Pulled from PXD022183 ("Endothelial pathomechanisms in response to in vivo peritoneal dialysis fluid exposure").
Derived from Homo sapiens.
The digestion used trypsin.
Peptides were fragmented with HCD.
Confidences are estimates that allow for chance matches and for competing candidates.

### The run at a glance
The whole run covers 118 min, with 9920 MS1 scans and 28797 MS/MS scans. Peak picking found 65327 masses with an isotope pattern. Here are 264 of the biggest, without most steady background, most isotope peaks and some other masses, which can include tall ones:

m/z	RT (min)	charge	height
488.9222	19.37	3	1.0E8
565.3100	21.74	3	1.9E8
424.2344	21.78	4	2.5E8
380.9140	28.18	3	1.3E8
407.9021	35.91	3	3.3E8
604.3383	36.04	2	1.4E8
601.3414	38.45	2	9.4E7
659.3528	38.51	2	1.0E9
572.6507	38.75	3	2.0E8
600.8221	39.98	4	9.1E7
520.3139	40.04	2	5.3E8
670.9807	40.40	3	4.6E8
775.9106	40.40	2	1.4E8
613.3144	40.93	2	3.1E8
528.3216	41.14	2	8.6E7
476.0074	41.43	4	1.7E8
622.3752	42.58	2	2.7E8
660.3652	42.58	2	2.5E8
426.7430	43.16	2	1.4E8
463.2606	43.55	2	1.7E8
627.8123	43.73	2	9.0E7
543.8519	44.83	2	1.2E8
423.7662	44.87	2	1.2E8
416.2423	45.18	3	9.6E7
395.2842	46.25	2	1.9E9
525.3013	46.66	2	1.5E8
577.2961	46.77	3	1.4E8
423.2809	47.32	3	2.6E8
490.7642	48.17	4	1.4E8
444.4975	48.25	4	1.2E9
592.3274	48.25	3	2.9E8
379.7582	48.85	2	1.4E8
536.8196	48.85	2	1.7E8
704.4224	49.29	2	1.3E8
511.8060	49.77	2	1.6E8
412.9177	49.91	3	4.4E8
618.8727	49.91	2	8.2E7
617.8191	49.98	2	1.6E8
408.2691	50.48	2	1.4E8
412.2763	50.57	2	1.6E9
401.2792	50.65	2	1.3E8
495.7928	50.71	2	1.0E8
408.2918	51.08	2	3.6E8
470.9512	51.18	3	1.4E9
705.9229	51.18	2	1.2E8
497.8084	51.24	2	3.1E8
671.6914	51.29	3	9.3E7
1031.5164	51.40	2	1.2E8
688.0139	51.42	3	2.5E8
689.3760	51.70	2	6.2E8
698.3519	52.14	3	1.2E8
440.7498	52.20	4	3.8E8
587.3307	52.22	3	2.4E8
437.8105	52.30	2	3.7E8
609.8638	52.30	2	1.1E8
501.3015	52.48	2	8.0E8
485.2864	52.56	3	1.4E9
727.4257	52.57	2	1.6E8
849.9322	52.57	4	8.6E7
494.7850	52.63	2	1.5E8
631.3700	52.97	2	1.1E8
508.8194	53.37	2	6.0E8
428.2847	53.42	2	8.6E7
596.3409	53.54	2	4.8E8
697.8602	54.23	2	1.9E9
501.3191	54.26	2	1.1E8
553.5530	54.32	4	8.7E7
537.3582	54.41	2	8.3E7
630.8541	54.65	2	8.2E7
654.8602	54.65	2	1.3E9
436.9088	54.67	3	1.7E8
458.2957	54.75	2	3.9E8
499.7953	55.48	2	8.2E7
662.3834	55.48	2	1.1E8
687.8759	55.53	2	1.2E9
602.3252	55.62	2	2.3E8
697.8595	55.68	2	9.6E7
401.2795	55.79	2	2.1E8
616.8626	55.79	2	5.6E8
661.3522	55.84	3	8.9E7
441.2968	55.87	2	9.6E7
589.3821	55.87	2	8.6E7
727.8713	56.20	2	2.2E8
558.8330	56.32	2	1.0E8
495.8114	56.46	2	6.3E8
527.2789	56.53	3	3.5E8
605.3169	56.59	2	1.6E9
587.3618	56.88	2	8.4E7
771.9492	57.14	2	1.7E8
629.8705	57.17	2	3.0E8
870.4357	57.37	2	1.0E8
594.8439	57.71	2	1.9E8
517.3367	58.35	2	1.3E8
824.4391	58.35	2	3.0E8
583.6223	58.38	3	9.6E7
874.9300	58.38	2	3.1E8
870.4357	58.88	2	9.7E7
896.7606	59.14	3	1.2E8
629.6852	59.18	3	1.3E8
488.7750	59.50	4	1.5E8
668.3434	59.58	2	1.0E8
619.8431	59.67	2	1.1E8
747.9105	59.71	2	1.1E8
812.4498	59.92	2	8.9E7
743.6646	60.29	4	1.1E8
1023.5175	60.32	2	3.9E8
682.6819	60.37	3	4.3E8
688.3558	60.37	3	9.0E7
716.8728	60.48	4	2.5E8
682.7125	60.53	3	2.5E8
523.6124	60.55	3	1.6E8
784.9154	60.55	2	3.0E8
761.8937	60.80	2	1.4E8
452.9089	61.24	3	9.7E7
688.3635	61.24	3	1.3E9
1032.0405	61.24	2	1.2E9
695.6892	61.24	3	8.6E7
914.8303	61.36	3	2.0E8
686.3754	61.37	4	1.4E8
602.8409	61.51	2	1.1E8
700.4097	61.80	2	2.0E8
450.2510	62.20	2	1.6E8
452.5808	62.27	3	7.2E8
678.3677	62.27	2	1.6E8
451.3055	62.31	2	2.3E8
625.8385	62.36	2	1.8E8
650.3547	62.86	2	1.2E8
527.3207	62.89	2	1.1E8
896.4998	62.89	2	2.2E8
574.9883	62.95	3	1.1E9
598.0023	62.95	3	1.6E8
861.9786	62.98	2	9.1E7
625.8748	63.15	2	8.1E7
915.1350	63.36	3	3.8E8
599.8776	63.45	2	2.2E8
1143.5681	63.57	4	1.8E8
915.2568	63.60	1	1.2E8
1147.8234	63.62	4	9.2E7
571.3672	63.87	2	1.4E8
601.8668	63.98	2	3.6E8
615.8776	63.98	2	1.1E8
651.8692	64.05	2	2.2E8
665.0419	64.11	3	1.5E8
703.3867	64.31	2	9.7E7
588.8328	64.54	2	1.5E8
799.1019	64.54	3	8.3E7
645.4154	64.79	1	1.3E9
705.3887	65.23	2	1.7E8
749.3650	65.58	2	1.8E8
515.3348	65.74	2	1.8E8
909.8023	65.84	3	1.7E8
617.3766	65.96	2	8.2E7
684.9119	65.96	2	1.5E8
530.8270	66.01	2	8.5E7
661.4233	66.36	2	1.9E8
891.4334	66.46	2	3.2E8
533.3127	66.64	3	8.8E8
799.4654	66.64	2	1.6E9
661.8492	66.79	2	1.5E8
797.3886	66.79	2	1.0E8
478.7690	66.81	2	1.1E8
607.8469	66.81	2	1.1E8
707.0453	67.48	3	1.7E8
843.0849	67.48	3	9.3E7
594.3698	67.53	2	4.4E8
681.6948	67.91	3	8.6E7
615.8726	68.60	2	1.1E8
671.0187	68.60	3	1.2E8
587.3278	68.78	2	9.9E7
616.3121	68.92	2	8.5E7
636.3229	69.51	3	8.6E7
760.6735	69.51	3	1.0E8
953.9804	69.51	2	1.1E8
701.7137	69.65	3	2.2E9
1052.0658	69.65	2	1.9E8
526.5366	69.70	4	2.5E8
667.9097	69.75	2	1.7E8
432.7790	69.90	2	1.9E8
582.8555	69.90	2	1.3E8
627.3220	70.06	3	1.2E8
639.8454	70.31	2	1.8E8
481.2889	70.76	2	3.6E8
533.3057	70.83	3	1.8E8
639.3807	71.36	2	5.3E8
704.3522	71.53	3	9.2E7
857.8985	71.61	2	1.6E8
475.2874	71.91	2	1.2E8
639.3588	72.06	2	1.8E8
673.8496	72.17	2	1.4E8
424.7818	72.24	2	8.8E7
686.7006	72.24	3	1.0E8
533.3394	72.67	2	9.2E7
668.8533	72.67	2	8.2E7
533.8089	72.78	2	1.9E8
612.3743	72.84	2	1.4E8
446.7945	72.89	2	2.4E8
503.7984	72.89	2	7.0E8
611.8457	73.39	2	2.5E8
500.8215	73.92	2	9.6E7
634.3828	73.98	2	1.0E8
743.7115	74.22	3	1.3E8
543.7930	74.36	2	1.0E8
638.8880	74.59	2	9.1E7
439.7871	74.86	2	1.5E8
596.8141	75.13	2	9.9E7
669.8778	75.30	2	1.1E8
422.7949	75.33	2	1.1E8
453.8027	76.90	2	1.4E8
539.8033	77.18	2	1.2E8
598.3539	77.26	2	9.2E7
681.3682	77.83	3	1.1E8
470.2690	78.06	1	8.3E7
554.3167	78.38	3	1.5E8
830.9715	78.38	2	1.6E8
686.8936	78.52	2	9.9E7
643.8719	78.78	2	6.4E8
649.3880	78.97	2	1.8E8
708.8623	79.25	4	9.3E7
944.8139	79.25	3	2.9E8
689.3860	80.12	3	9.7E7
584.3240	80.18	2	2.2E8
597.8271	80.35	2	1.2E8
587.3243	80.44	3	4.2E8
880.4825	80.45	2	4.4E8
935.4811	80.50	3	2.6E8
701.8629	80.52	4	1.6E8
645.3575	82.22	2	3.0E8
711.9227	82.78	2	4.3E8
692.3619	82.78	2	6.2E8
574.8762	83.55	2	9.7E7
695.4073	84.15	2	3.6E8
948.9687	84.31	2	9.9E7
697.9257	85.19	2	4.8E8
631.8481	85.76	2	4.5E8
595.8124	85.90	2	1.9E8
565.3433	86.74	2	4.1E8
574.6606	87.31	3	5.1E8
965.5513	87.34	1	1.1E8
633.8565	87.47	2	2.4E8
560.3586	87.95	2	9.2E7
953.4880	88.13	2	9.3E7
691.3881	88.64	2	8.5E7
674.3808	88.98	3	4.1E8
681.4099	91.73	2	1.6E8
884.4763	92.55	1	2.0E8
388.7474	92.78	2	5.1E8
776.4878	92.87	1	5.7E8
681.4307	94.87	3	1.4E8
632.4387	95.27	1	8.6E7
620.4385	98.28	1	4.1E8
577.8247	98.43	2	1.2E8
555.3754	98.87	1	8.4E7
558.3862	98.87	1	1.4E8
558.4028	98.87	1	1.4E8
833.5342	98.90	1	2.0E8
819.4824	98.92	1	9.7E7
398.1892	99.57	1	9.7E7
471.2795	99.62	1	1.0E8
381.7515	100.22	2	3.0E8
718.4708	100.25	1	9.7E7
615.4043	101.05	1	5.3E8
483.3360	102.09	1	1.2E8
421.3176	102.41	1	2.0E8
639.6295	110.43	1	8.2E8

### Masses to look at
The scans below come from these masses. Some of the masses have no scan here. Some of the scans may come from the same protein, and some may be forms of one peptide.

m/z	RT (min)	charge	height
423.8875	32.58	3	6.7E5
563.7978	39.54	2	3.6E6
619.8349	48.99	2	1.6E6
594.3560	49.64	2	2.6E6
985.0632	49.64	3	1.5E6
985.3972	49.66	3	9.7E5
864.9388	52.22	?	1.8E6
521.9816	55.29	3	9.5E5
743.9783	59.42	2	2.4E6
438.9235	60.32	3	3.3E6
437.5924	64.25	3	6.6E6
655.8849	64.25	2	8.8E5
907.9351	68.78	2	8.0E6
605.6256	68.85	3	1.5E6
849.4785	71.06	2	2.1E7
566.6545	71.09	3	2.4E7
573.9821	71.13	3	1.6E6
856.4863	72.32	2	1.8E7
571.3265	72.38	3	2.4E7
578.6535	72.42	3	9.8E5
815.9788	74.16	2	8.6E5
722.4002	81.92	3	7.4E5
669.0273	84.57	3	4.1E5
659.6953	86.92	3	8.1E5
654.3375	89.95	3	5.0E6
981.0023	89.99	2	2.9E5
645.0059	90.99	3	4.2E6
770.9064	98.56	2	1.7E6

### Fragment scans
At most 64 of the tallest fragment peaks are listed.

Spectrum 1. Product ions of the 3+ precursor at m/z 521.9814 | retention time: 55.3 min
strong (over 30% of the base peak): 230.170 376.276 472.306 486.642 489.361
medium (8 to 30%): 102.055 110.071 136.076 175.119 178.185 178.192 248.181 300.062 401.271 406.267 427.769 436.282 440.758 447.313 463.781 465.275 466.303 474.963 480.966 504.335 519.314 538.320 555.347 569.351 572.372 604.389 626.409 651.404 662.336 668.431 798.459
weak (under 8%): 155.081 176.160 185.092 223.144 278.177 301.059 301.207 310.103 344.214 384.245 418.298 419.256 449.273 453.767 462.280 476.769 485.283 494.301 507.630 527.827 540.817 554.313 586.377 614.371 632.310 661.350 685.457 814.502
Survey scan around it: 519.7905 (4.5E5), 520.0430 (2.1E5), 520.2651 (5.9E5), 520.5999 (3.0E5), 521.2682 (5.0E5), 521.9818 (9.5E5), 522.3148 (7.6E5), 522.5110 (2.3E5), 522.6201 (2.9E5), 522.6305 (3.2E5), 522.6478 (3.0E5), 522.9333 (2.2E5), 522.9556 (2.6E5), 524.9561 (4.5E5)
Fragment assignments: none
Best hit: no confident match

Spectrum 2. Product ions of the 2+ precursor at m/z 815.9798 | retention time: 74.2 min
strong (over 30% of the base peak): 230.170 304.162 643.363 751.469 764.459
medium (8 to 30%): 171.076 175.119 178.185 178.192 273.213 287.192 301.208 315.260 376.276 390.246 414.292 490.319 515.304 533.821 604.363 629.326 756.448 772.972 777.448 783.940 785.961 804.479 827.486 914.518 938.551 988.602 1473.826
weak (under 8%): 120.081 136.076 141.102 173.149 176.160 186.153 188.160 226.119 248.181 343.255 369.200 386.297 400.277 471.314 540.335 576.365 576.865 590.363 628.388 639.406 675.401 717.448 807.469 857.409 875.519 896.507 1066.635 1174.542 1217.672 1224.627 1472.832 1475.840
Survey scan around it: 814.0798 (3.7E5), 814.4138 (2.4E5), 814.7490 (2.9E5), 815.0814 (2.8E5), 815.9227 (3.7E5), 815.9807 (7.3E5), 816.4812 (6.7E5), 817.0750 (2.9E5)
Fragment assignments: 230.170: whole tag | 643.363: b5 | 301.208: b1 | 604.363: y3 | 273.213: a1 | 376.276: y1 | 827.486: b7 | 414.292: b2 | 756.448: b6 | 914.518: b8 | 490.319: y2 | 804.479: y5 | 988.602: y7 | 1217.672: y10 | 471.314: b3 | 807.469: precursor-NH3 2+ | 896.507: b8-H2O | 717.448: y4 | 386.297: a2 | 875.519: y6
Best hit: [+229.1629]-ALGGDLASINNK[+229.1629], 99%

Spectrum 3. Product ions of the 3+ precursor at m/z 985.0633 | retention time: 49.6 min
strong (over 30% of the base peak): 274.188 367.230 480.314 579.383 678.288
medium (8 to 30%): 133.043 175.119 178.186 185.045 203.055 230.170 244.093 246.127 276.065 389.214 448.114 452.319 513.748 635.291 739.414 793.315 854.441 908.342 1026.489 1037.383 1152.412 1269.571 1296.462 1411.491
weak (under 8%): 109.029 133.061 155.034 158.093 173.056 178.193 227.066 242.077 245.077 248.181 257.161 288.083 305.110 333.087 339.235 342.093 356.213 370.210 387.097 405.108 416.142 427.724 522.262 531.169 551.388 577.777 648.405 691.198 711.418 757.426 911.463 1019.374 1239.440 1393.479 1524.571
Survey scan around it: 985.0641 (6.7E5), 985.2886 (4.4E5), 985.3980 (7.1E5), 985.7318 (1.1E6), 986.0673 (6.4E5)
Fragment assignments: 274.188: y2 | 480.314: b2 | 579.383: b3 | 367.230: b1 | 678.288: y5 | 175.119: y1 | 854.441: b5 | 1296.462: y11 | 1026.489: b7 | 793.315: y6 | 739.414: b4 | 133.043: Imm-C(cam) | 1037.383: y8 | 230.170: whole tag | 1411.491: y12 | 448.114: int. C[+57.0215]N[+0.9840]GD | 1152.412: y9 | 908.342: y7 | 513.748: b7 2+ | 635.291: b9 2+ | 244.093: int. DQ | 1269.571: b9 | 389.214: y3 | 452.319: a2 | 276.065: int. C[+57.0215]N[+0.9840] | 711.418: a4 | 1019.374: y8-H2O | 911.463: b6 | 1239.440: y10 | 339.235: a1 | 405.108: int. DC[+57.0215]E | 416.142: int. N[+0.9840]GDQ | 288.083: int. N[+0.9840]GD | 245.077: int. DE | 370.210: b4 2+ | 427.724: b5 2+ | 1524.571: y13 | 173.056: int. N[+0.9840]G | 551.388: a3 | 227.066: int. DE-H2O | 577.777: b8 2+ | 387.097: int. DC[+57.0215]E-H2O | 257.161: y2-NH3 | 333.087: int. C[+57.0215]N[+0.9840]G | 158.093: y1-NH3 | 1393.479: y12-H2O
Best hit: [+229.1629]-HLVC[+57.0215]N[+0.9840]GDQDC[+57.0215]LDGSDEDDC[+57.0215]EDVR, 99%

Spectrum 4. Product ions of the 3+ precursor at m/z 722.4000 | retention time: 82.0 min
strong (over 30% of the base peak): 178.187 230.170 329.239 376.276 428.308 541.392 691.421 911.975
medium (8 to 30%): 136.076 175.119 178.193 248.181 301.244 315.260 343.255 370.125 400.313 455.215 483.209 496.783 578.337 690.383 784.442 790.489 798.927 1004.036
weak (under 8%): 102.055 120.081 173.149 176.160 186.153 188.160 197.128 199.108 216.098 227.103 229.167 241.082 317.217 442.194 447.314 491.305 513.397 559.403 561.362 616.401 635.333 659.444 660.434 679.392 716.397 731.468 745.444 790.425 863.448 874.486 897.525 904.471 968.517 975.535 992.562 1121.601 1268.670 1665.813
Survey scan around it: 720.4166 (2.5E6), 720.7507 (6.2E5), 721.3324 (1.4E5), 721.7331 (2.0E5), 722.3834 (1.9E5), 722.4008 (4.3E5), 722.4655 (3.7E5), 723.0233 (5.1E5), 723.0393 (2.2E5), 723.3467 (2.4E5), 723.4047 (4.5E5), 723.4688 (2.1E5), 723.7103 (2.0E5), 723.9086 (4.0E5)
Fragment assignments: 230.170: whole tag | 911.975: y13 2+ | 376.276: y1 | 343.255: b1 | 315.260: a1 | 784.442: b5 | 798.927: y11 2+ | 496.783: y6 2+ | 897.525: b6 | 1268.670: y8 | 120.081: Imm-F | 442.194: int. PETN | 1121.601: y7 | 992.562: y6 | 616.401: y3-NH3 | 975.535: y6-NH3 | 863.448: y12 2+ | 716.397: precursor-H2O 3+ | 874.486: y5-NH3 | 745.444: y4-NH3 | 317.217: y3 2+ | 102.055: Imm-E
Best hit: [+229.1629]-LPETNLFETEETRK[+229.1629], 99%

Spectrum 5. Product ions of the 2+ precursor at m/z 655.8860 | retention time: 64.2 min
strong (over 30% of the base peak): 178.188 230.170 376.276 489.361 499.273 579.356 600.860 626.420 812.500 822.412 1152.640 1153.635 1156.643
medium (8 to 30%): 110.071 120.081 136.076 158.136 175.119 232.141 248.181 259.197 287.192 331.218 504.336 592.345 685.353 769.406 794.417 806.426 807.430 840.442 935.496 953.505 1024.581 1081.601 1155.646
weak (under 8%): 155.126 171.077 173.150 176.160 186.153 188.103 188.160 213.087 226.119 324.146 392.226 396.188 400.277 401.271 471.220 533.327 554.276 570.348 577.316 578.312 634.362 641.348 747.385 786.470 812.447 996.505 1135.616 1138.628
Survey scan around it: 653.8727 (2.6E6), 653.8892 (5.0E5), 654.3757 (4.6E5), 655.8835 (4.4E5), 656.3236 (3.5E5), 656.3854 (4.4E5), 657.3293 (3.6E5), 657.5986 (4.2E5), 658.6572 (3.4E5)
Fragment assignments: 499.273: b3 | 230.170: whole tag | 376.276: y1 | 489.361: y2 | 812.500: y4 | 822.412: b5 | 626.420: y3 | 287.192: b1 | 685.353: b4 | 794.417: a5 | 935.496: b6 | 110.071: Imm-H | 1024.581: y6 | 259.197: a1
Best hit: [+229.1629]-GPDWHLK[+229.1629], 98%

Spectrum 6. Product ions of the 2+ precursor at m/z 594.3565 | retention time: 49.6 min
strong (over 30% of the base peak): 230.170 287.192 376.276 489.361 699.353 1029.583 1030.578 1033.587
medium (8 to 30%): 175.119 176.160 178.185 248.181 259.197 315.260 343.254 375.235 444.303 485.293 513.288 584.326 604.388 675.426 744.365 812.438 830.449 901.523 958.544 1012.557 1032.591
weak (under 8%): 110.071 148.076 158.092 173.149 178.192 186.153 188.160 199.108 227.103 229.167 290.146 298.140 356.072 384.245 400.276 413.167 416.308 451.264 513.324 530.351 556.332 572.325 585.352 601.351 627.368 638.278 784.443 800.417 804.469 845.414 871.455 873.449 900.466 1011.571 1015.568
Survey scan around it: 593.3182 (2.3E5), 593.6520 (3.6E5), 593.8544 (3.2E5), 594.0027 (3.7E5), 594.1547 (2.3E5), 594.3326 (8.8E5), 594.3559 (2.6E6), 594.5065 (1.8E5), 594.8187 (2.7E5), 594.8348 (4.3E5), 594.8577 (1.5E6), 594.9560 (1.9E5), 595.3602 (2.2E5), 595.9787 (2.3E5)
Fragment assignments: 699.353: b5 | 230.170: whole tag | 489.361: y2 | 376.276: y1 | 287.192: b1 | 513.288: b3 | 901.523: y6 | 675.426: y4 | 604.388: y3 | 812.438: b6 | 584.326: b4 | 259.197: a1 | 485.293: a3 | 585.352: precursor-H2O 2+ | 413.167: int. PEAD | 556.332: a4 | 804.469: y5 | 784.443: a6 | 227.103: int. PE | 298.140: int. PEA | 451.264: y6 2+ | 199.108: int. PE-CO | 384.245: b2
Best hit: [+229.1629]-GPEADIK[+229.1629], 99%

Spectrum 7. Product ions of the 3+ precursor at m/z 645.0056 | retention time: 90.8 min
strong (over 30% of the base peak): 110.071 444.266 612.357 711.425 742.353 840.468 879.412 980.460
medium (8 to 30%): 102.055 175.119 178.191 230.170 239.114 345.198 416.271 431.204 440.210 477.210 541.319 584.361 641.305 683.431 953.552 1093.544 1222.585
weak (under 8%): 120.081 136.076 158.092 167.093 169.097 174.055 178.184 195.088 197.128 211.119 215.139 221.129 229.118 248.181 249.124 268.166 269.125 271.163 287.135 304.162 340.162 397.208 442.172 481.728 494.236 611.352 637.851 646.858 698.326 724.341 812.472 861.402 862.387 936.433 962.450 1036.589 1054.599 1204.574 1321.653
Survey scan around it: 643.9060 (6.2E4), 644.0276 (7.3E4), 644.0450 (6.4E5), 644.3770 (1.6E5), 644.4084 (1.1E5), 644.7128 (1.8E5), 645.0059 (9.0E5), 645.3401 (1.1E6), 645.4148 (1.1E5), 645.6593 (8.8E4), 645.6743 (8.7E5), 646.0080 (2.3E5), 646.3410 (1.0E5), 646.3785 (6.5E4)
Fragment assignments: 612.357: b4 | 444.266: b2 | 840.468: b6 | 711.425: b5 | 742.353: y5 | 980.460: y7 | 879.412: y6 | 110.071: Imm-H | 345.198: b1 | 641.305: y4 | 175.119: y1 | 477.210: y3-NH3 | 239.114: int. TH | 683.431: a5 | 416.271: a2 | 584.361: a4 | 102.055: Imm-E | 1093.544: y8 | 431.204: y6-H2O 2+ | 1222.585: y9 | 541.319: b3 | 230.170: whole tag | 953.552: b7 | 440.210: y6 2+ | 812.472: a6 | 861.402: y6-H2O | 1036.589: b8-H2O | 1054.599: b8 | 169.097: int. PA | 215.139: int. IT | 494.236: y3 | 724.341: y5-H2O | 397.208: int. PAVE | 962.450: y7-H2O | 249.124: int. TF | 229.118: int. VE | 268.166: int. VPA | 120.081: Imm-F | 221.129: int. TF-CO | 304.162: y2 | 197.128: int. VP | 340.162: int. THT | 646.858: b10 2+ | 158.092: y1-NH3 | 862.387: y6-NH3 | 637.851: b10-H2O 2+ | 481.728: y7-H2O 2+ | 1204.574: y9-H2O | 287.135: y2-NH3 | 1321.653: y10 | 211.119: int. TH-CO
Best hit: [+229.1629]-DVPAVEITHTFW[+3.9949]ER, 90%

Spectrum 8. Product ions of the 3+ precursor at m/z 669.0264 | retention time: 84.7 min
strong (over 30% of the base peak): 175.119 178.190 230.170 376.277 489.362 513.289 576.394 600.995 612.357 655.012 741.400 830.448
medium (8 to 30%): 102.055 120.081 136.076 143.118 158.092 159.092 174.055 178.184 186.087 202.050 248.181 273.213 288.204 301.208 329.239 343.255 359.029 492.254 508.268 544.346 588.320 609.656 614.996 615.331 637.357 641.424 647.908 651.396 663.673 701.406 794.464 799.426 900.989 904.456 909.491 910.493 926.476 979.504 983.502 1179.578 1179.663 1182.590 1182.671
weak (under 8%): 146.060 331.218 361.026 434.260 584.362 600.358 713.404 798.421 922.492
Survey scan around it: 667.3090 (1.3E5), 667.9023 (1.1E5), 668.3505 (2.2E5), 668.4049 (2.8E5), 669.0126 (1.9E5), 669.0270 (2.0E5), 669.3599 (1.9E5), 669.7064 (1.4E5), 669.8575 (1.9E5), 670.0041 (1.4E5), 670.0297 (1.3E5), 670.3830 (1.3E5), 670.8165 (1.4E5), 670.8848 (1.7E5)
Fragment assignments: 230.170: whole tag | 376.277: y1 | 513.289: b3 | 612.357: b4 | 741.400: b5 | 576.394: y3 | 489.362: y2 | 301.208: b1 | 910.493: y5 isotope | 909.491: y5 | 983.502: b8 | 794.464: y4 | 159.092: Imm-W | 926.476: b7 | 102.055: Imm-E | 273.213: a1 | 798.421: b6 | 713.404: a5 | 584.362: a4
Best hit: [+229.1629]-APDVEGQGLDW[+31.9898]SLK[+229.1629], 90%

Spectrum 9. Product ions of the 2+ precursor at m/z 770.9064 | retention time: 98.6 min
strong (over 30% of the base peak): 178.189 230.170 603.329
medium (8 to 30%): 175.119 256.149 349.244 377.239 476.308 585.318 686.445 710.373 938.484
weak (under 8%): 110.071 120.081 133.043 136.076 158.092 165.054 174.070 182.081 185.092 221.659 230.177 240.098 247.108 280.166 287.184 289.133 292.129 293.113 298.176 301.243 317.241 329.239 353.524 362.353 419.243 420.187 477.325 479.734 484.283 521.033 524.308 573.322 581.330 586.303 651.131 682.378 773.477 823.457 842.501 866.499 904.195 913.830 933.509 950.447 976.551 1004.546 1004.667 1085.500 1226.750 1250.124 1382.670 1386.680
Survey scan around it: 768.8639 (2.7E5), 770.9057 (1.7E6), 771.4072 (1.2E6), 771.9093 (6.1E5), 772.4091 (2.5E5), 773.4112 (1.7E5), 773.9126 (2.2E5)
Fragment assignments: 603.329: y5 | 230.170: whole tag | 938.484: b6 | 710.373: b4 | 175.119: y1 | 377.239: b1 | 349.244: a1 | 585.318: y5-H2O | 586.303: y5-NH3 | 298.176: int. PSL | 682.378: a4 | 280.166: int. PSL-H2O | 289.133: y2-NH3 | 823.457: b5 | 120.081: Imm-F | 524.308: b2 | 581.330: b3 | 185.092: int. PS | 419.243: y3 | 158.092: y1-NH3
Best hit: [+229.1629]-FFGEIDPSLMR, 99%

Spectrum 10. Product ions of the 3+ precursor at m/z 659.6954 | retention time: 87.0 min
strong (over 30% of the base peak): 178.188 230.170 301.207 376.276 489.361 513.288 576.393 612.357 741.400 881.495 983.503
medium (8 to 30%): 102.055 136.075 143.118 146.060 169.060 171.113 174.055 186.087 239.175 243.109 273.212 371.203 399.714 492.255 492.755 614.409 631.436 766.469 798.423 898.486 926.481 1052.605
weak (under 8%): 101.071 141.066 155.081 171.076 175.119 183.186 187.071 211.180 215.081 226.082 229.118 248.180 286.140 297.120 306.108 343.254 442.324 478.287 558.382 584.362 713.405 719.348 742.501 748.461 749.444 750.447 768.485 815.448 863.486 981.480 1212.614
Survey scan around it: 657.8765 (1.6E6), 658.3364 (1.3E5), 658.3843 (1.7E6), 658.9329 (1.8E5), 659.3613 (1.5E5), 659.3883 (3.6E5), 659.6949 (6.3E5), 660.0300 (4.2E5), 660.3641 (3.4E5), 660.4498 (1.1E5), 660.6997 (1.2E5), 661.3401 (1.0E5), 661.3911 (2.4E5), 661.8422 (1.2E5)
Relative to scan 8, this peptide measures about 27.99 Da lighter. The peaks in common include scan 8's b4, b5, b6, b7, b8, y1, y2 and y3. Shifted by that mass: scan 8's y4 to 766.469, y5 to 881.495.
Fragment assignments: 513.288: b3 | 376.276: y1 | 612.357: b4 | 576.393: y3 | 489.361: y2 | 230.170: whole tag | 741.400: b5 | 881.495: y5 | 301.207: b1 | 983.503: b8 | 798.423: b6 | 766.469: y4 | 186.087: int. GQ | 926.481: b7 | 102.055: Imm-E | 143.118: int. GL-CO | 169.060: int. EG-H2O | 171.113: int. GL | 243.109: int. GQG | 898.486: a7 | 273.212: a1 | 863.486: y5-H2O | 713.405: a5 | 187.071: int. EG | 229.118: int. VE | 306.108: int. DW[+3.9949] | 286.140: int. VEG | 558.382: y3-H2O | 749.444: y4-NH3 | 101.071: Imm-Q | 584.362: a4 | 748.461: y4-H2O
Best hit: [+229.1629]-APDVEGQGLDW[+3.9949]SLK[+229.1629], 90%

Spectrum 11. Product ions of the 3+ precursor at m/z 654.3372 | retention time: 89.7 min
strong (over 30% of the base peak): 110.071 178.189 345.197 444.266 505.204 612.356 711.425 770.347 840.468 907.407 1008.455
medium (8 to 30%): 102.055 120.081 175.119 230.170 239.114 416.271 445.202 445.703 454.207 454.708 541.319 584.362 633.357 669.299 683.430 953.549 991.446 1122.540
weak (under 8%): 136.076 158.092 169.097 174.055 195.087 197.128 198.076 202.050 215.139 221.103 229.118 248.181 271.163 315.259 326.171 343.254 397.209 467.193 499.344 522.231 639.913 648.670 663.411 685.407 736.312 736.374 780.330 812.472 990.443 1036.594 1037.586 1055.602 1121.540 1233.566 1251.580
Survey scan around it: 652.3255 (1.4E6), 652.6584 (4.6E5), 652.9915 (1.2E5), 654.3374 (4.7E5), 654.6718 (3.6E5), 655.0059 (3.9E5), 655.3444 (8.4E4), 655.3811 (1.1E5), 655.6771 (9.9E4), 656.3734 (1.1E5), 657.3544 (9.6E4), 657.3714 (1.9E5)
Against scan 7, this peptide measures about 27.99 Da heavier. Shared peaks include that scan's b1, b2, b3, b4, b5, b6, b7 and y1. Shifted by that mass, divided by the ion's charge: scan 7's y3 to 522.231, y4 to 669.299, y5 to 770.347, y6 to 907.407, y6 2+ to 454.207.
Fragment assignments: 612.356: b4 | 444.266: b2 | 840.468: b6 | 770.347: y5 | 505.204: y3-NH3 | 711.425: b5 | 110.071: Imm-H | 345.197: b1 | 907.407: y6 | 1008.455: y7 | 239.114: int. TH | 175.119: y1 | 669.299: y4 | 230.170: whole tag | 416.271: a2 | 102.055: Imm-E | 683.430: a5 | 584.362: a4 | 541.319: b3 | 953.549: b7 | 454.207: y6 2+ | 445.202: y6-H2O 2+ | 120.081: Imm-F | 1121.540: y8 | 522.231: y3 | 812.472: a6 | 1036.594: b8-H2O | 158.092: y1-NH3 | 229.118: int. VE | 397.209: int. PAVE | 215.139: int. IT | 169.097: int. PA | 197.128: int. VP | 990.443: y7-H2O | 221.103: int. TH-H2O | 467.193: int. TFW[+31.9898]
Best hit: [+229.1629]-DVPAVEITHTFW[+31.9898]ER, 90%

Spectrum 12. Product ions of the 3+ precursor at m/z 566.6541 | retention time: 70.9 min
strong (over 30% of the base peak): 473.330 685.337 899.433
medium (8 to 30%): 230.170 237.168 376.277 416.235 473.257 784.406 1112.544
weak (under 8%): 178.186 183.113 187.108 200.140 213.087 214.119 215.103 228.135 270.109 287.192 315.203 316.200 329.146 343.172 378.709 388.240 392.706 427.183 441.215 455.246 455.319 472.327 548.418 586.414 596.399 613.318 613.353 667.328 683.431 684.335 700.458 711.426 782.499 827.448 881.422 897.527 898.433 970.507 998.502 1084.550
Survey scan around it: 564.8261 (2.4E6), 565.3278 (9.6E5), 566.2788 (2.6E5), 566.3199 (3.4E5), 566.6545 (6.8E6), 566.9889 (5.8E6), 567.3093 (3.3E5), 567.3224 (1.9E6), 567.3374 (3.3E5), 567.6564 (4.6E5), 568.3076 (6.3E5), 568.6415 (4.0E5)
Fragment assignments: 473.330: y2 | 899.433: b7 | 685.337: b5 | 376.277: y1 | 473.257: b3 | 230.170: whole tag | 237.168: y2 2+ | 1112.544: b9 | 416.235: b2 | 784.406: b6 | 187.108: int. DV-CO | 700.458: y4 | 215.103: int. DV | 998.502: b8 | 214.119: int. VN | 586.414: y3 | 683.431: y4-NH3 | 200.140: int. NL-CO | 455.246: b3-H2O | 667.328: b5-H2O | 329.146: int. DVN | 287.192: b1 | 213.087: int. PD | 1084.550: a9 | 427.183: int. PDVD | 388.240: a2 | 228.135: int. NL | 613.353: y9 2+ | 881.422: b7-H2O | 270.109: int. GPD | 782.499: y5-NH3 | 897.527: y6-NH3 | 455.319: y2-H2O | 970.507: a8
Best hit: [+229.1629]-GEGPDVDVNLPK[+229.1629], 99%

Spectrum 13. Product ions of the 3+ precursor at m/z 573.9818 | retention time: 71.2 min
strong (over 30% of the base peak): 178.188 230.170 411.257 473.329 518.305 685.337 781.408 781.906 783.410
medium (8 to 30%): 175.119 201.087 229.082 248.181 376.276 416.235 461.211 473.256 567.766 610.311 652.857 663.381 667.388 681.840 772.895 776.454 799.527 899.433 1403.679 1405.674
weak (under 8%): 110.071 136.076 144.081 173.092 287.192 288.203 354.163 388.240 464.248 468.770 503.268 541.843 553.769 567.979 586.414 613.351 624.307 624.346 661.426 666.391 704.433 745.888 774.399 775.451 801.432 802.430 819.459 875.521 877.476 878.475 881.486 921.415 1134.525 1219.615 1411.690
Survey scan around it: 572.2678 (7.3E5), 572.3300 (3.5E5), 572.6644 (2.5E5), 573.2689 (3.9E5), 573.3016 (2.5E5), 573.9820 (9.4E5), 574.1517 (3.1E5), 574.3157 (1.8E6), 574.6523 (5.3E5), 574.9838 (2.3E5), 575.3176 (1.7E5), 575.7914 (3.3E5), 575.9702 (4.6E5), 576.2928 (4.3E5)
Compared with scan 12, the neutral mass is about 21.98 Da heavier. Recurring here: that scan's b1, b2, b3, b5, y1, y2 and y3. Shifted by that mass, divided by the ion's charge: that scan's b7 to 921.415, b9 to 1134.525, y9 2+ to 624.346.
Fragment assignments: 518.305: y7 2+ | 685.337: b5 | 473.329: y2 | 230.170: whole tag | 652.857: y10 2+ | 376.276: y1 | 416.235: b2 | 799.527: y5 | 473.256: b3 | 388.240: a2 | 921.415: b7 | 1134.525: b9 | 287.192: b1 | 468.770: y6 2+ | 586.414: y3 | 567.979: precursor-H2O 3+ | 624.346: y9 2+
Best hit: [+229.1629]-GEGPDVDVNLPK[+229.1629] + a sodium ion in place of a proton (+21.982 Da) (site open), 90%

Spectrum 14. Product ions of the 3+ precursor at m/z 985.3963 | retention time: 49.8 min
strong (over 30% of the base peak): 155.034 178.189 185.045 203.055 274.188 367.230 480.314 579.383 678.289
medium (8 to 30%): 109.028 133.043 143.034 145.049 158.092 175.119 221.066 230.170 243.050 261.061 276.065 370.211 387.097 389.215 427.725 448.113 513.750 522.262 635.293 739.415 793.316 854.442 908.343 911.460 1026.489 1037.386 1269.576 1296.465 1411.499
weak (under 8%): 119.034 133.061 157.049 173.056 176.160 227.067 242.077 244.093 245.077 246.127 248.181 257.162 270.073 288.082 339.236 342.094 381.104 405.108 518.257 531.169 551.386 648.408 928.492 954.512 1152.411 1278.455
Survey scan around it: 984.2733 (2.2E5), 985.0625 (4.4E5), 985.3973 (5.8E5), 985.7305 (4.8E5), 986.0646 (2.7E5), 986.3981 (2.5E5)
Fragment assignments: 274.188: y2 | 579.383: b3 | 480.314: b2 | 367.230: b1 | 678.289: y5 | 175.119: y1 | 1026.489: b7 | 854.442: b5 | 230.170: whole tag | 1296.465: y11 | 133.043: Imm-C(cam) | 793.316: y6 | 739.415: b4 | 276.065: int. C[+57.0215]N[+0.9840] | 1037.386: y8 | 448.113: int. C[+57.0215]N[+0.9840]GD | 513.750: b7 2+ | 1269.576: b9 | 370.211: b4 2+ | 158.092: y1-NH3 | 908.343: y7 | 1411.499: y12 | 635.293: b9 2+ | 389.215: y3 | 427.725: b5 2+ | 911.460: b6 | 387.097: int. DC[+57.0215]E-H2O | 245.077: int. DE | 339.236: a1 | 244.093: int. DQ | 288.082: int. N[+0.9840]GD | 405.108: int. DC[+57.0215]E | 551.386: a3 | 173.056: int. N[+0.9840]G | 1278.455: y11-H2O | 1152.411: y9 | 227.067: int. DE-H2O | 518.257: y4 | 257.162: y2-NH3
Best hit: [+229.1629]-HLVC[+57.0215]N[+0.9840]GDQDC[+57.0215]LDGSDEDDC[+57.0215]EDVR selected as M+1, 90%

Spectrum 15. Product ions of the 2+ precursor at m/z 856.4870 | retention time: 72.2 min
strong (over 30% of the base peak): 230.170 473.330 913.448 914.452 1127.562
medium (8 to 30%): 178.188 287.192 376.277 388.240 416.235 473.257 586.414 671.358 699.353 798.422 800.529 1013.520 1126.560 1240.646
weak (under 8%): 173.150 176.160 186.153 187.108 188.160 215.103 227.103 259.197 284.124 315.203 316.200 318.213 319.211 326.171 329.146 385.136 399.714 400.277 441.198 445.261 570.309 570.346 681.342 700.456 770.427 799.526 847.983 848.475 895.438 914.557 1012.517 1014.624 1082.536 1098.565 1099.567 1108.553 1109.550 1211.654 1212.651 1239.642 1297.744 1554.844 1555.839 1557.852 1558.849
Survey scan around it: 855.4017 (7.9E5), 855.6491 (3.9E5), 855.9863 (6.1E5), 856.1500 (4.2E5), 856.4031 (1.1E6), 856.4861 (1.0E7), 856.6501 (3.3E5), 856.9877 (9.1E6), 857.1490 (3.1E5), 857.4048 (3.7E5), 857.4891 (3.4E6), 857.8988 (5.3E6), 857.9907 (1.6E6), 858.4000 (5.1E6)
Fragment assignments: 473.330: y2 | 230.170: whole tag | 914.452: b7 isotope | 913.448: b7 | 699.353: b5 | 416.235: b2 | 1126.560: b9 | 388.240: a2 | 473.257: b3 | 376.277: y1 | 671.358: a5 | 287.192: b1 | 798.422: b6 | 586.414: y3 | 700.456: y4 | 799.526: y5 | 1012.517: b8 | 770.427: a6 | 227.103: int. PE | 441.198: int. PEVD | 1098.565: a9 | 914.557: y6 | 259.197: a1 | 1239.642: b10 | 284.124: int. EGP | 445.261: a3 | 329.146: int. DVN | 215.103: int. VD | 570.309: b4 | 1109.550: b9-H2O isotope | 326.171: int. PEV | 895.438: b7-H2O | 1211.654: a10 | 681.342: b5-H2O | 187.108: int. VD-CO | 1108.553: b9-H2O
Best hit: [+229.1629]-GEGPEVDVNLPK[+229.1629], 99%

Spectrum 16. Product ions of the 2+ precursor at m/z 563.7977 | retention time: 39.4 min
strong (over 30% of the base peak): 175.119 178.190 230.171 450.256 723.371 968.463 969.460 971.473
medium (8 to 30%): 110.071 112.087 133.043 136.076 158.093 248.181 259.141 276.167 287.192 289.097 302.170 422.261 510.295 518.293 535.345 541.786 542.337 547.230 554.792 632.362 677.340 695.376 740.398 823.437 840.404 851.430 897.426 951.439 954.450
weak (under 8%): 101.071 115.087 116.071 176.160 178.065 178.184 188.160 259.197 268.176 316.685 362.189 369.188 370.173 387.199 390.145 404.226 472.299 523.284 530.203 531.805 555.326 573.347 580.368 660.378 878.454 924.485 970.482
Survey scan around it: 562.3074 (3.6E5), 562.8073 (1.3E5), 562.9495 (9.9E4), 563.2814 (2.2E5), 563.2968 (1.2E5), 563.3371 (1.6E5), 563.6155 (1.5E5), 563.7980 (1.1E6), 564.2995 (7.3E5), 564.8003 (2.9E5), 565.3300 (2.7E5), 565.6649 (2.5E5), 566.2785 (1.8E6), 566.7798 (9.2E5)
Fragment assignments: 450.256: b2 | 175.119: y1 | 230.171: whole tag | 723.371: b4 | 535.345: a3 | 133.043: Imm-C(cam) | 158.093: y1-NH3 | 851.430: b5 | 422.261: a2 | 136.076: Imm-Y | 259.141: y2-NH3 | 695.376: a4 | 287.192: b1 | 840.404: y6 | 823.437: a5 | 547.230: y4-NH3 | 677.340: y5 | 554.792: precursor-H2O 2+ | 112.087: Imm-R-NH3 | 276.167: y2 | 101.071: Imm-Q | 259.197: a1 | 404.226: y3 | 390.145: int. C[+57.0215]QT | 387.199: y3-NH3
Best hit: [+229.1629]-GYIC[+57.0215]QTR, 98%

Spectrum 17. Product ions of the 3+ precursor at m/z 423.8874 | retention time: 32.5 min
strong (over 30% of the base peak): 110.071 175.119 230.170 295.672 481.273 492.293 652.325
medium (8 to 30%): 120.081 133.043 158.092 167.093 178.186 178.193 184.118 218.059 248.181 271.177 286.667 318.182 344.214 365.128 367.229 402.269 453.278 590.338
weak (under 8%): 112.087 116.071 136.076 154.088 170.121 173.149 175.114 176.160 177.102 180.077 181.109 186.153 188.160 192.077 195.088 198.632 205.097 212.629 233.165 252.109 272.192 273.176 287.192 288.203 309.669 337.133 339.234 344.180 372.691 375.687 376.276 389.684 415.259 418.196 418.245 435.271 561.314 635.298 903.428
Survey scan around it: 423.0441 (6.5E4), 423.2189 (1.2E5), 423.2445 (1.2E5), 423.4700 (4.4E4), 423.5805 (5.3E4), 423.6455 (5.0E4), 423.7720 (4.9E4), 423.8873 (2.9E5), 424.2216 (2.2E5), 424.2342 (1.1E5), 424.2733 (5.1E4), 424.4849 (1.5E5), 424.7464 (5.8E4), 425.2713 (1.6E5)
Fragment assignments: 110.071: Imm-H | 481.273: b3 | 230.170: whole tag | 175.119: y1 | 492.293: y4 | 652.325: y5 | 365.128: int. C[+57.0215]GF | 367.229: b1 | 453.278: a3 | 133.043: Imm-C(cam) | 167.093: int. GH-CO | 218.059: int. C[+57.0215]G | 184.118: b1 2+ | 271.177: y2-NH3 | 158.092: y1-NH3 | 120.081: Imm-F | 318.182: int. GFL | 339.234: a1 | 418.196: b6 2+ | 903.428: y8 | 288.203: y2 | 205.097: int. GF | 252.109: int. GGH | 309.669: b4 2+ | 635.298: y5-NH3 | 195.088: int. GH | 435.271: y3 | 177.102: int. GF-CO | 112.087: Imm-R-NH3 | 212.629: b2 2+ | 418.245: y3-NH3 | 389.684: b5 2+
Best hit: [+229.1629]-HGGHC[+57.0215]GFLR, 99%

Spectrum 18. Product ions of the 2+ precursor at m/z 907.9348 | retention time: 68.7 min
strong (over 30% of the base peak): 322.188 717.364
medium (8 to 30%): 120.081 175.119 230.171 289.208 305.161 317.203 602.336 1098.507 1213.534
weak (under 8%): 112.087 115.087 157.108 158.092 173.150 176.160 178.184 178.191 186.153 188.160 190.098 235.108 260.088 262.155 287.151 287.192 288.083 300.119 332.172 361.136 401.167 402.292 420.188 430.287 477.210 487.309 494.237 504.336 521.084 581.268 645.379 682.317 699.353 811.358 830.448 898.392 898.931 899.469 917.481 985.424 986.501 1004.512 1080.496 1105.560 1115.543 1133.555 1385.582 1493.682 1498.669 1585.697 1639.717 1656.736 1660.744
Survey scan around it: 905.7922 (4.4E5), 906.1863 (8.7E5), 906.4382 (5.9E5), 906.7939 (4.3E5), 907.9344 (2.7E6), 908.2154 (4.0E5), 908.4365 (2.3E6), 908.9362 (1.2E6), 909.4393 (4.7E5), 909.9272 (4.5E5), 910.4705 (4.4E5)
Fragment assignments: 322.188: y2 | 717.364: b5 | 230.171: whole tag | 175.119: y1 | 317.203: b1 | 602.336: b4 | 1098.507: y10 | 305.161: y2-NH3 | 120.081: Imm-F | 1213.534: y11 | 289.208: a1 | 830.448: b6 | 430.287: b2 | 682.317: y6 | 917.481: b7 | 158.092: y1-NH3 | 402.292: a2 | 1493.682: b13 | 260.088: int. SGD | 985.424: y9 | 986.501: b8-H2O | 487.309: b3 | 1133.555: b9 | 1385.582: y13 | 401.167: int. LGDD | 899.469: b7-H2O | 581.268: y5 | 898.931: precursor-H2O 2+ | 1498.669: y14 | 1105.560: a9 | 898.392: y8 | 1004.512: b8 | 477.210: y4-NH3 | 420.188: y3-NH3 | 361.136: int. TSGD | 1080.496: y10-H2O | 811.358: y7 | 112.087: Imm-R-NH3 | 494.237: y4 | 288.083: int. GDD | 1115.543: b9-H2O | 699.353: b5-H2O | 157.108: y1-H2O
Best hit: [+229.1629]-SLGDDISSETSGDFR, 99%

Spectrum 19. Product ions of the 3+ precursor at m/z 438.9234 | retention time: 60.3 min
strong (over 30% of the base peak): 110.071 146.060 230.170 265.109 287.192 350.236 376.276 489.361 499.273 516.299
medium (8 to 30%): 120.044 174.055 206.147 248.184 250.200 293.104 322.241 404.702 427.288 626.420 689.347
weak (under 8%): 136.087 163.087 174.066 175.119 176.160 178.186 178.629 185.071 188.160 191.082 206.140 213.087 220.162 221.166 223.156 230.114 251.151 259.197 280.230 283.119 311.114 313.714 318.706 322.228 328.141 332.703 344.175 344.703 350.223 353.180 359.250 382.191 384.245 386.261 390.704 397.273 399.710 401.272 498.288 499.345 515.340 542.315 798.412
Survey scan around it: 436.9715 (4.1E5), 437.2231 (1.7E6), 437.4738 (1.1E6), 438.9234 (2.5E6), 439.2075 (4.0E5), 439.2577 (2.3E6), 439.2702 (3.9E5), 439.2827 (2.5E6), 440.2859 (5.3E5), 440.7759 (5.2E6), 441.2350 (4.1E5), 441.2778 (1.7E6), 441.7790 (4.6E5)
Compared with scan 5, the neutral mass is about 3.99 Da heavier. Recurring here: that scan's b1, b3, y1, y2 and y3. Shifted by that mass: scan 5's b4 to 689.347.
Fragment assignments: 489.361: y2 | 376.276: y1 | 499.273: b3 | 110.071: Imm-H | 230.170: whole tag | 287.192: b1 | 626.420: y3 | 689.347: b4 | 404.702: b5-H2O 2+ | 313.714: y3 2+ | 223.156: int. HL-CO | 251.151: int. HL | 259.197: a1 | 213.087: int. PD | 359.250: y1-NH3 | 384.245: b2 | 328.141: int. W[+3.9949]H
Best hit: [+229.1629]-GPDW[+3.9949]HLK[+229.1629], 90%

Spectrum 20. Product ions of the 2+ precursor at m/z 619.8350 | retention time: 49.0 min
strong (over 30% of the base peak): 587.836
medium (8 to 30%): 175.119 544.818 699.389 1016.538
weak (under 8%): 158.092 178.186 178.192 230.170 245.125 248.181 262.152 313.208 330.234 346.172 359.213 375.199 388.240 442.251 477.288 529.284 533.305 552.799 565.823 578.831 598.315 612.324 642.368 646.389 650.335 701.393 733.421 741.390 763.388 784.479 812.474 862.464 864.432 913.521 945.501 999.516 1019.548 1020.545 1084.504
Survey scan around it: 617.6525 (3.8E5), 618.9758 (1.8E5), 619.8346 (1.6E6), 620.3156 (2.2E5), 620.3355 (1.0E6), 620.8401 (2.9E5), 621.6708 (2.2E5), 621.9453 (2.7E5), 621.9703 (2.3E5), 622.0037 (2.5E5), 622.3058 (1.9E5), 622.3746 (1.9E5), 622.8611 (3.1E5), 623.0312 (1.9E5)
Fragment assignments: 587.836: precursor-CH4SO 2+ | 699.389: b5-CH4SO | 175.119: y1 | 230.170: whole tag | 812.474: b6-CH4SO | 862.464: y8 | 733.421: y7 | 245.125: y2-NH3 | 346.172: y3-NH3 | 158.092: y1-NH3 | 763.388: b5 | 442.251: b2-CH4SO | 529.284: b3-CH4SO | 642.368: b4-CH4SO | 913.521: b7-CH4SO | 646.389: y6 | 533.305: y5 | 262.152: y2
Best hit: [+229.1629]-M[+15.9949]ESLGITSR, 90%

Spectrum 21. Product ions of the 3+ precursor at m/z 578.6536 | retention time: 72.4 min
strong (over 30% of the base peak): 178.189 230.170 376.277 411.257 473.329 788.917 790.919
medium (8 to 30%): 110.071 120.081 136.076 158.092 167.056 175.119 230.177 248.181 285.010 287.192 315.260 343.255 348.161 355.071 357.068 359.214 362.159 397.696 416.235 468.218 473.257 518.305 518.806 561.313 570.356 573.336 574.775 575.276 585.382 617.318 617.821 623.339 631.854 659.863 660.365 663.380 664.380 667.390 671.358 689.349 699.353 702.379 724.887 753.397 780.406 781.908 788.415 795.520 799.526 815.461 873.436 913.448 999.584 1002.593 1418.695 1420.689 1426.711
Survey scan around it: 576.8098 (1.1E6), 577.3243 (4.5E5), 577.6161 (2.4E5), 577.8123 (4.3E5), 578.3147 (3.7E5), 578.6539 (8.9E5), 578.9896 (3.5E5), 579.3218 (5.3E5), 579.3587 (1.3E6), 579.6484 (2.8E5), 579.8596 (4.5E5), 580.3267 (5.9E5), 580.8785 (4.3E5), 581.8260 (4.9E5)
Compared with scan 15, this peptide measures about 21.98 Da heavier. Shared peaks include scan 15's b1, b2, b3, b5, y1, y2 and y5.
Fragment assignments: 230.170: whole tag | 473.329: y2 | 376.277: y1 | 518.806: y7 2+ isotope | 518.305: y7 2+ | 699.353: b5 | 416.235: b2 | 780.406: b6-H2O | 287.192: b1 | 659.863: y10 2+ | 671.358: a5 | 473.257: b3 | 799.526: y5
Best hit: [+229.1629]-GEGPEVDVNLPK[+229.1629] plus a sodium ion in place of a proton (+21.982 Da), site not determined, 90%

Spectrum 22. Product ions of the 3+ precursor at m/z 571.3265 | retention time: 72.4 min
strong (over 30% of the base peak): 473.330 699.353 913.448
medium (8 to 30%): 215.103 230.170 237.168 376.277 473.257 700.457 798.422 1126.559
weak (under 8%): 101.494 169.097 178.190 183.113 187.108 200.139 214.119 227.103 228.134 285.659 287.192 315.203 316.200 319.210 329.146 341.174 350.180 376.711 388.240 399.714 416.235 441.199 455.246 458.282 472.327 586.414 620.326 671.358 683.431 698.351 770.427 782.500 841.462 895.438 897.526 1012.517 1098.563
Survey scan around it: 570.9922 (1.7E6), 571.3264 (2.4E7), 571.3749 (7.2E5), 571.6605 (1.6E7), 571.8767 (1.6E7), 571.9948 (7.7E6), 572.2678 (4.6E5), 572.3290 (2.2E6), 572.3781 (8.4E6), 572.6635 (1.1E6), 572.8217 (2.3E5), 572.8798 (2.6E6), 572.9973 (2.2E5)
Same neutral mass as scan 15, in a different charge state and at about the same time. Recurring here: that scan's b6, b7, b8, b9, y1, y2, y3 and y4.
Fragment assignments: 473.330: y2 | 913.448: b7 | 699.353: b5 | 473.257: b3 | 376.277: y1 | 230.170: whole tag | 237.168: y2 2+ | 1126.559: b9 | 798.422: b6 | 215.103: int. VD | 700.457: y4 | 416.235: b2 | 671.358: a5 | 187.108: int. VD-CO | 586.414: y3 | 1012.517: b8 | 683.431: y4-NH3 | 214.119: int. VN | 200.139: int. NL-CO | 770.427: a6 | 895.438: b7-H2O | 329.146: int. DVN | 228.134: int. NL | 455.246: b3-H2O | 388.240: a2 | 1098.563: a9 | 227.103: int. PE | 782.500: y5-NH3 | 287.192: b1 | 897.526: y6-NH3 | 441.199: int. PEVD
Best hit: [+229.1629]-GEGPEVDVNLPK[+229.1629], 99%

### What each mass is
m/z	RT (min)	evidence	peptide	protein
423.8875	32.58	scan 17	[+229.1629]-HGGHC[+57.0215]GFLR	ABHD15
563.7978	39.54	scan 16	[+229.1629]-GYIC[+57.0215]QTR	MRC1
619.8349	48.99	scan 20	[+229.1629]-M[+15.9949]ESLGITSR	C8A
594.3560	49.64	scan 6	[+229.1629]-GPEADIK[+229.1629]	AHNAK
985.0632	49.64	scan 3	[+229.1629]-HLVC[+57.0215]N[+0.9840]GDQDC[+57.0215]LDGSDEDDC[+57.0215]EDVR	C8A
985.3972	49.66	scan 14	[+229.1629]-HLVC[+57.0215]N[+0.9840]GDQDC[+57.0215]LDGSDEDDC[+57.0215]EDVR selected as M+1	C8A
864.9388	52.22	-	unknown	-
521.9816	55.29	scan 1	unknown	-
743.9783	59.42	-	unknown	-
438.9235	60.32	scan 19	[+229.1629]-GPDW[+3.9949]HLK[+229.1629]	AHNAK
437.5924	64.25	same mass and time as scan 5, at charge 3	[+229.1629]-GPDWHLK[+229.1629]	AHNAK
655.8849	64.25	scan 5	[+229.1629]-GPDWHLK[+229.1629]	AHNAK
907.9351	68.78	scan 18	[+229.1629]-SLGDDISSETSGDFR	ANXA3
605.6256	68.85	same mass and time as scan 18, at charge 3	[+229.1629]-SLGDDISSETSGDFR	ANXA3
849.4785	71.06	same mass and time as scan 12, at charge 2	[+229.1629]-GEGPDVDVNLPK[+229.1629]	AHNAK
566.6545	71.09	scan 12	[+229.1629]-GEGPDVDVNLPK[+229.1629]	AHNAK
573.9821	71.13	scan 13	[+229.1629]-GEGPDVDVNLPK[+229.1629] with a sodium ion in place of a proton (+21.982 Da) (unlocalised)	AHNAK
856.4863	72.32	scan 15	[+229.1629]-GEGPEVDVNLPK[+229.1629]	AHNAK
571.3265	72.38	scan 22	[+229.1629]-GEGPEVDVNLPK[+229.1629]	AHNAK
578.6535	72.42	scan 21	[+229.1629]-GEGPEVDVNLPK[+229.1629] with a sodium ion in place of a proton (+21.982 Da) (unlocalised)	AHNAK
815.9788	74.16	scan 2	[+229.1629]-ALGGDLASINNK[+229.1629]	MRC1
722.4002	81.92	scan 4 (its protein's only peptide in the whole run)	[+229.1629]-LPETNLFETEETRK[+229.1629]	KARS1 (rests on one peptide)
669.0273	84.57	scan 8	[+229.1629]-APDVEGQGLDW[+31.9898]SLK[+229.1629]	AHNAK
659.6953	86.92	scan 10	[+229.1629]-APDVEGQGLDW[+3.9949]SLK[+229.1629]	AHNAK
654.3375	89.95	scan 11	[+229.1629]-DVPAVEITHTFW[+31.9898]ER	MAOA
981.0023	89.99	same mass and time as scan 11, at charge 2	[+229.1629]-DVPAVEITHTFW[+31.9898]ER	MAOA
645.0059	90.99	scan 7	[+229.1629]-DVPAVEITHTFW[+3.9949]ER	MAOA
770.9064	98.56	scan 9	[+229.1629]-FFGEIDPSLMR	CACNA2D1

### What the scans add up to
- Scans 2 and 16: 2 peptides of Macrophage mannose receptor 1 (MRC1, P22897). These scans cover residues 682-693 and 1076-1082 of its 1456 residues.
- Scans 3, 14 and 20: 2 peptides of Complement component C8 alpha chain (C8A, P07357). These scans cover residues 112-134 and 362-370 of its 584 residues.
- Scans 5, 6, 8, 10, 12, 13, 15, 19, 21 and 22: 5 peptides of Neuroblast differentiation-associated protein AHNAK (AHNAK, Q09666). These scans cover residues 742-748, 1112-1125, 1141-1152, 2781-2792 and 4752-4758 of its 5890 residues.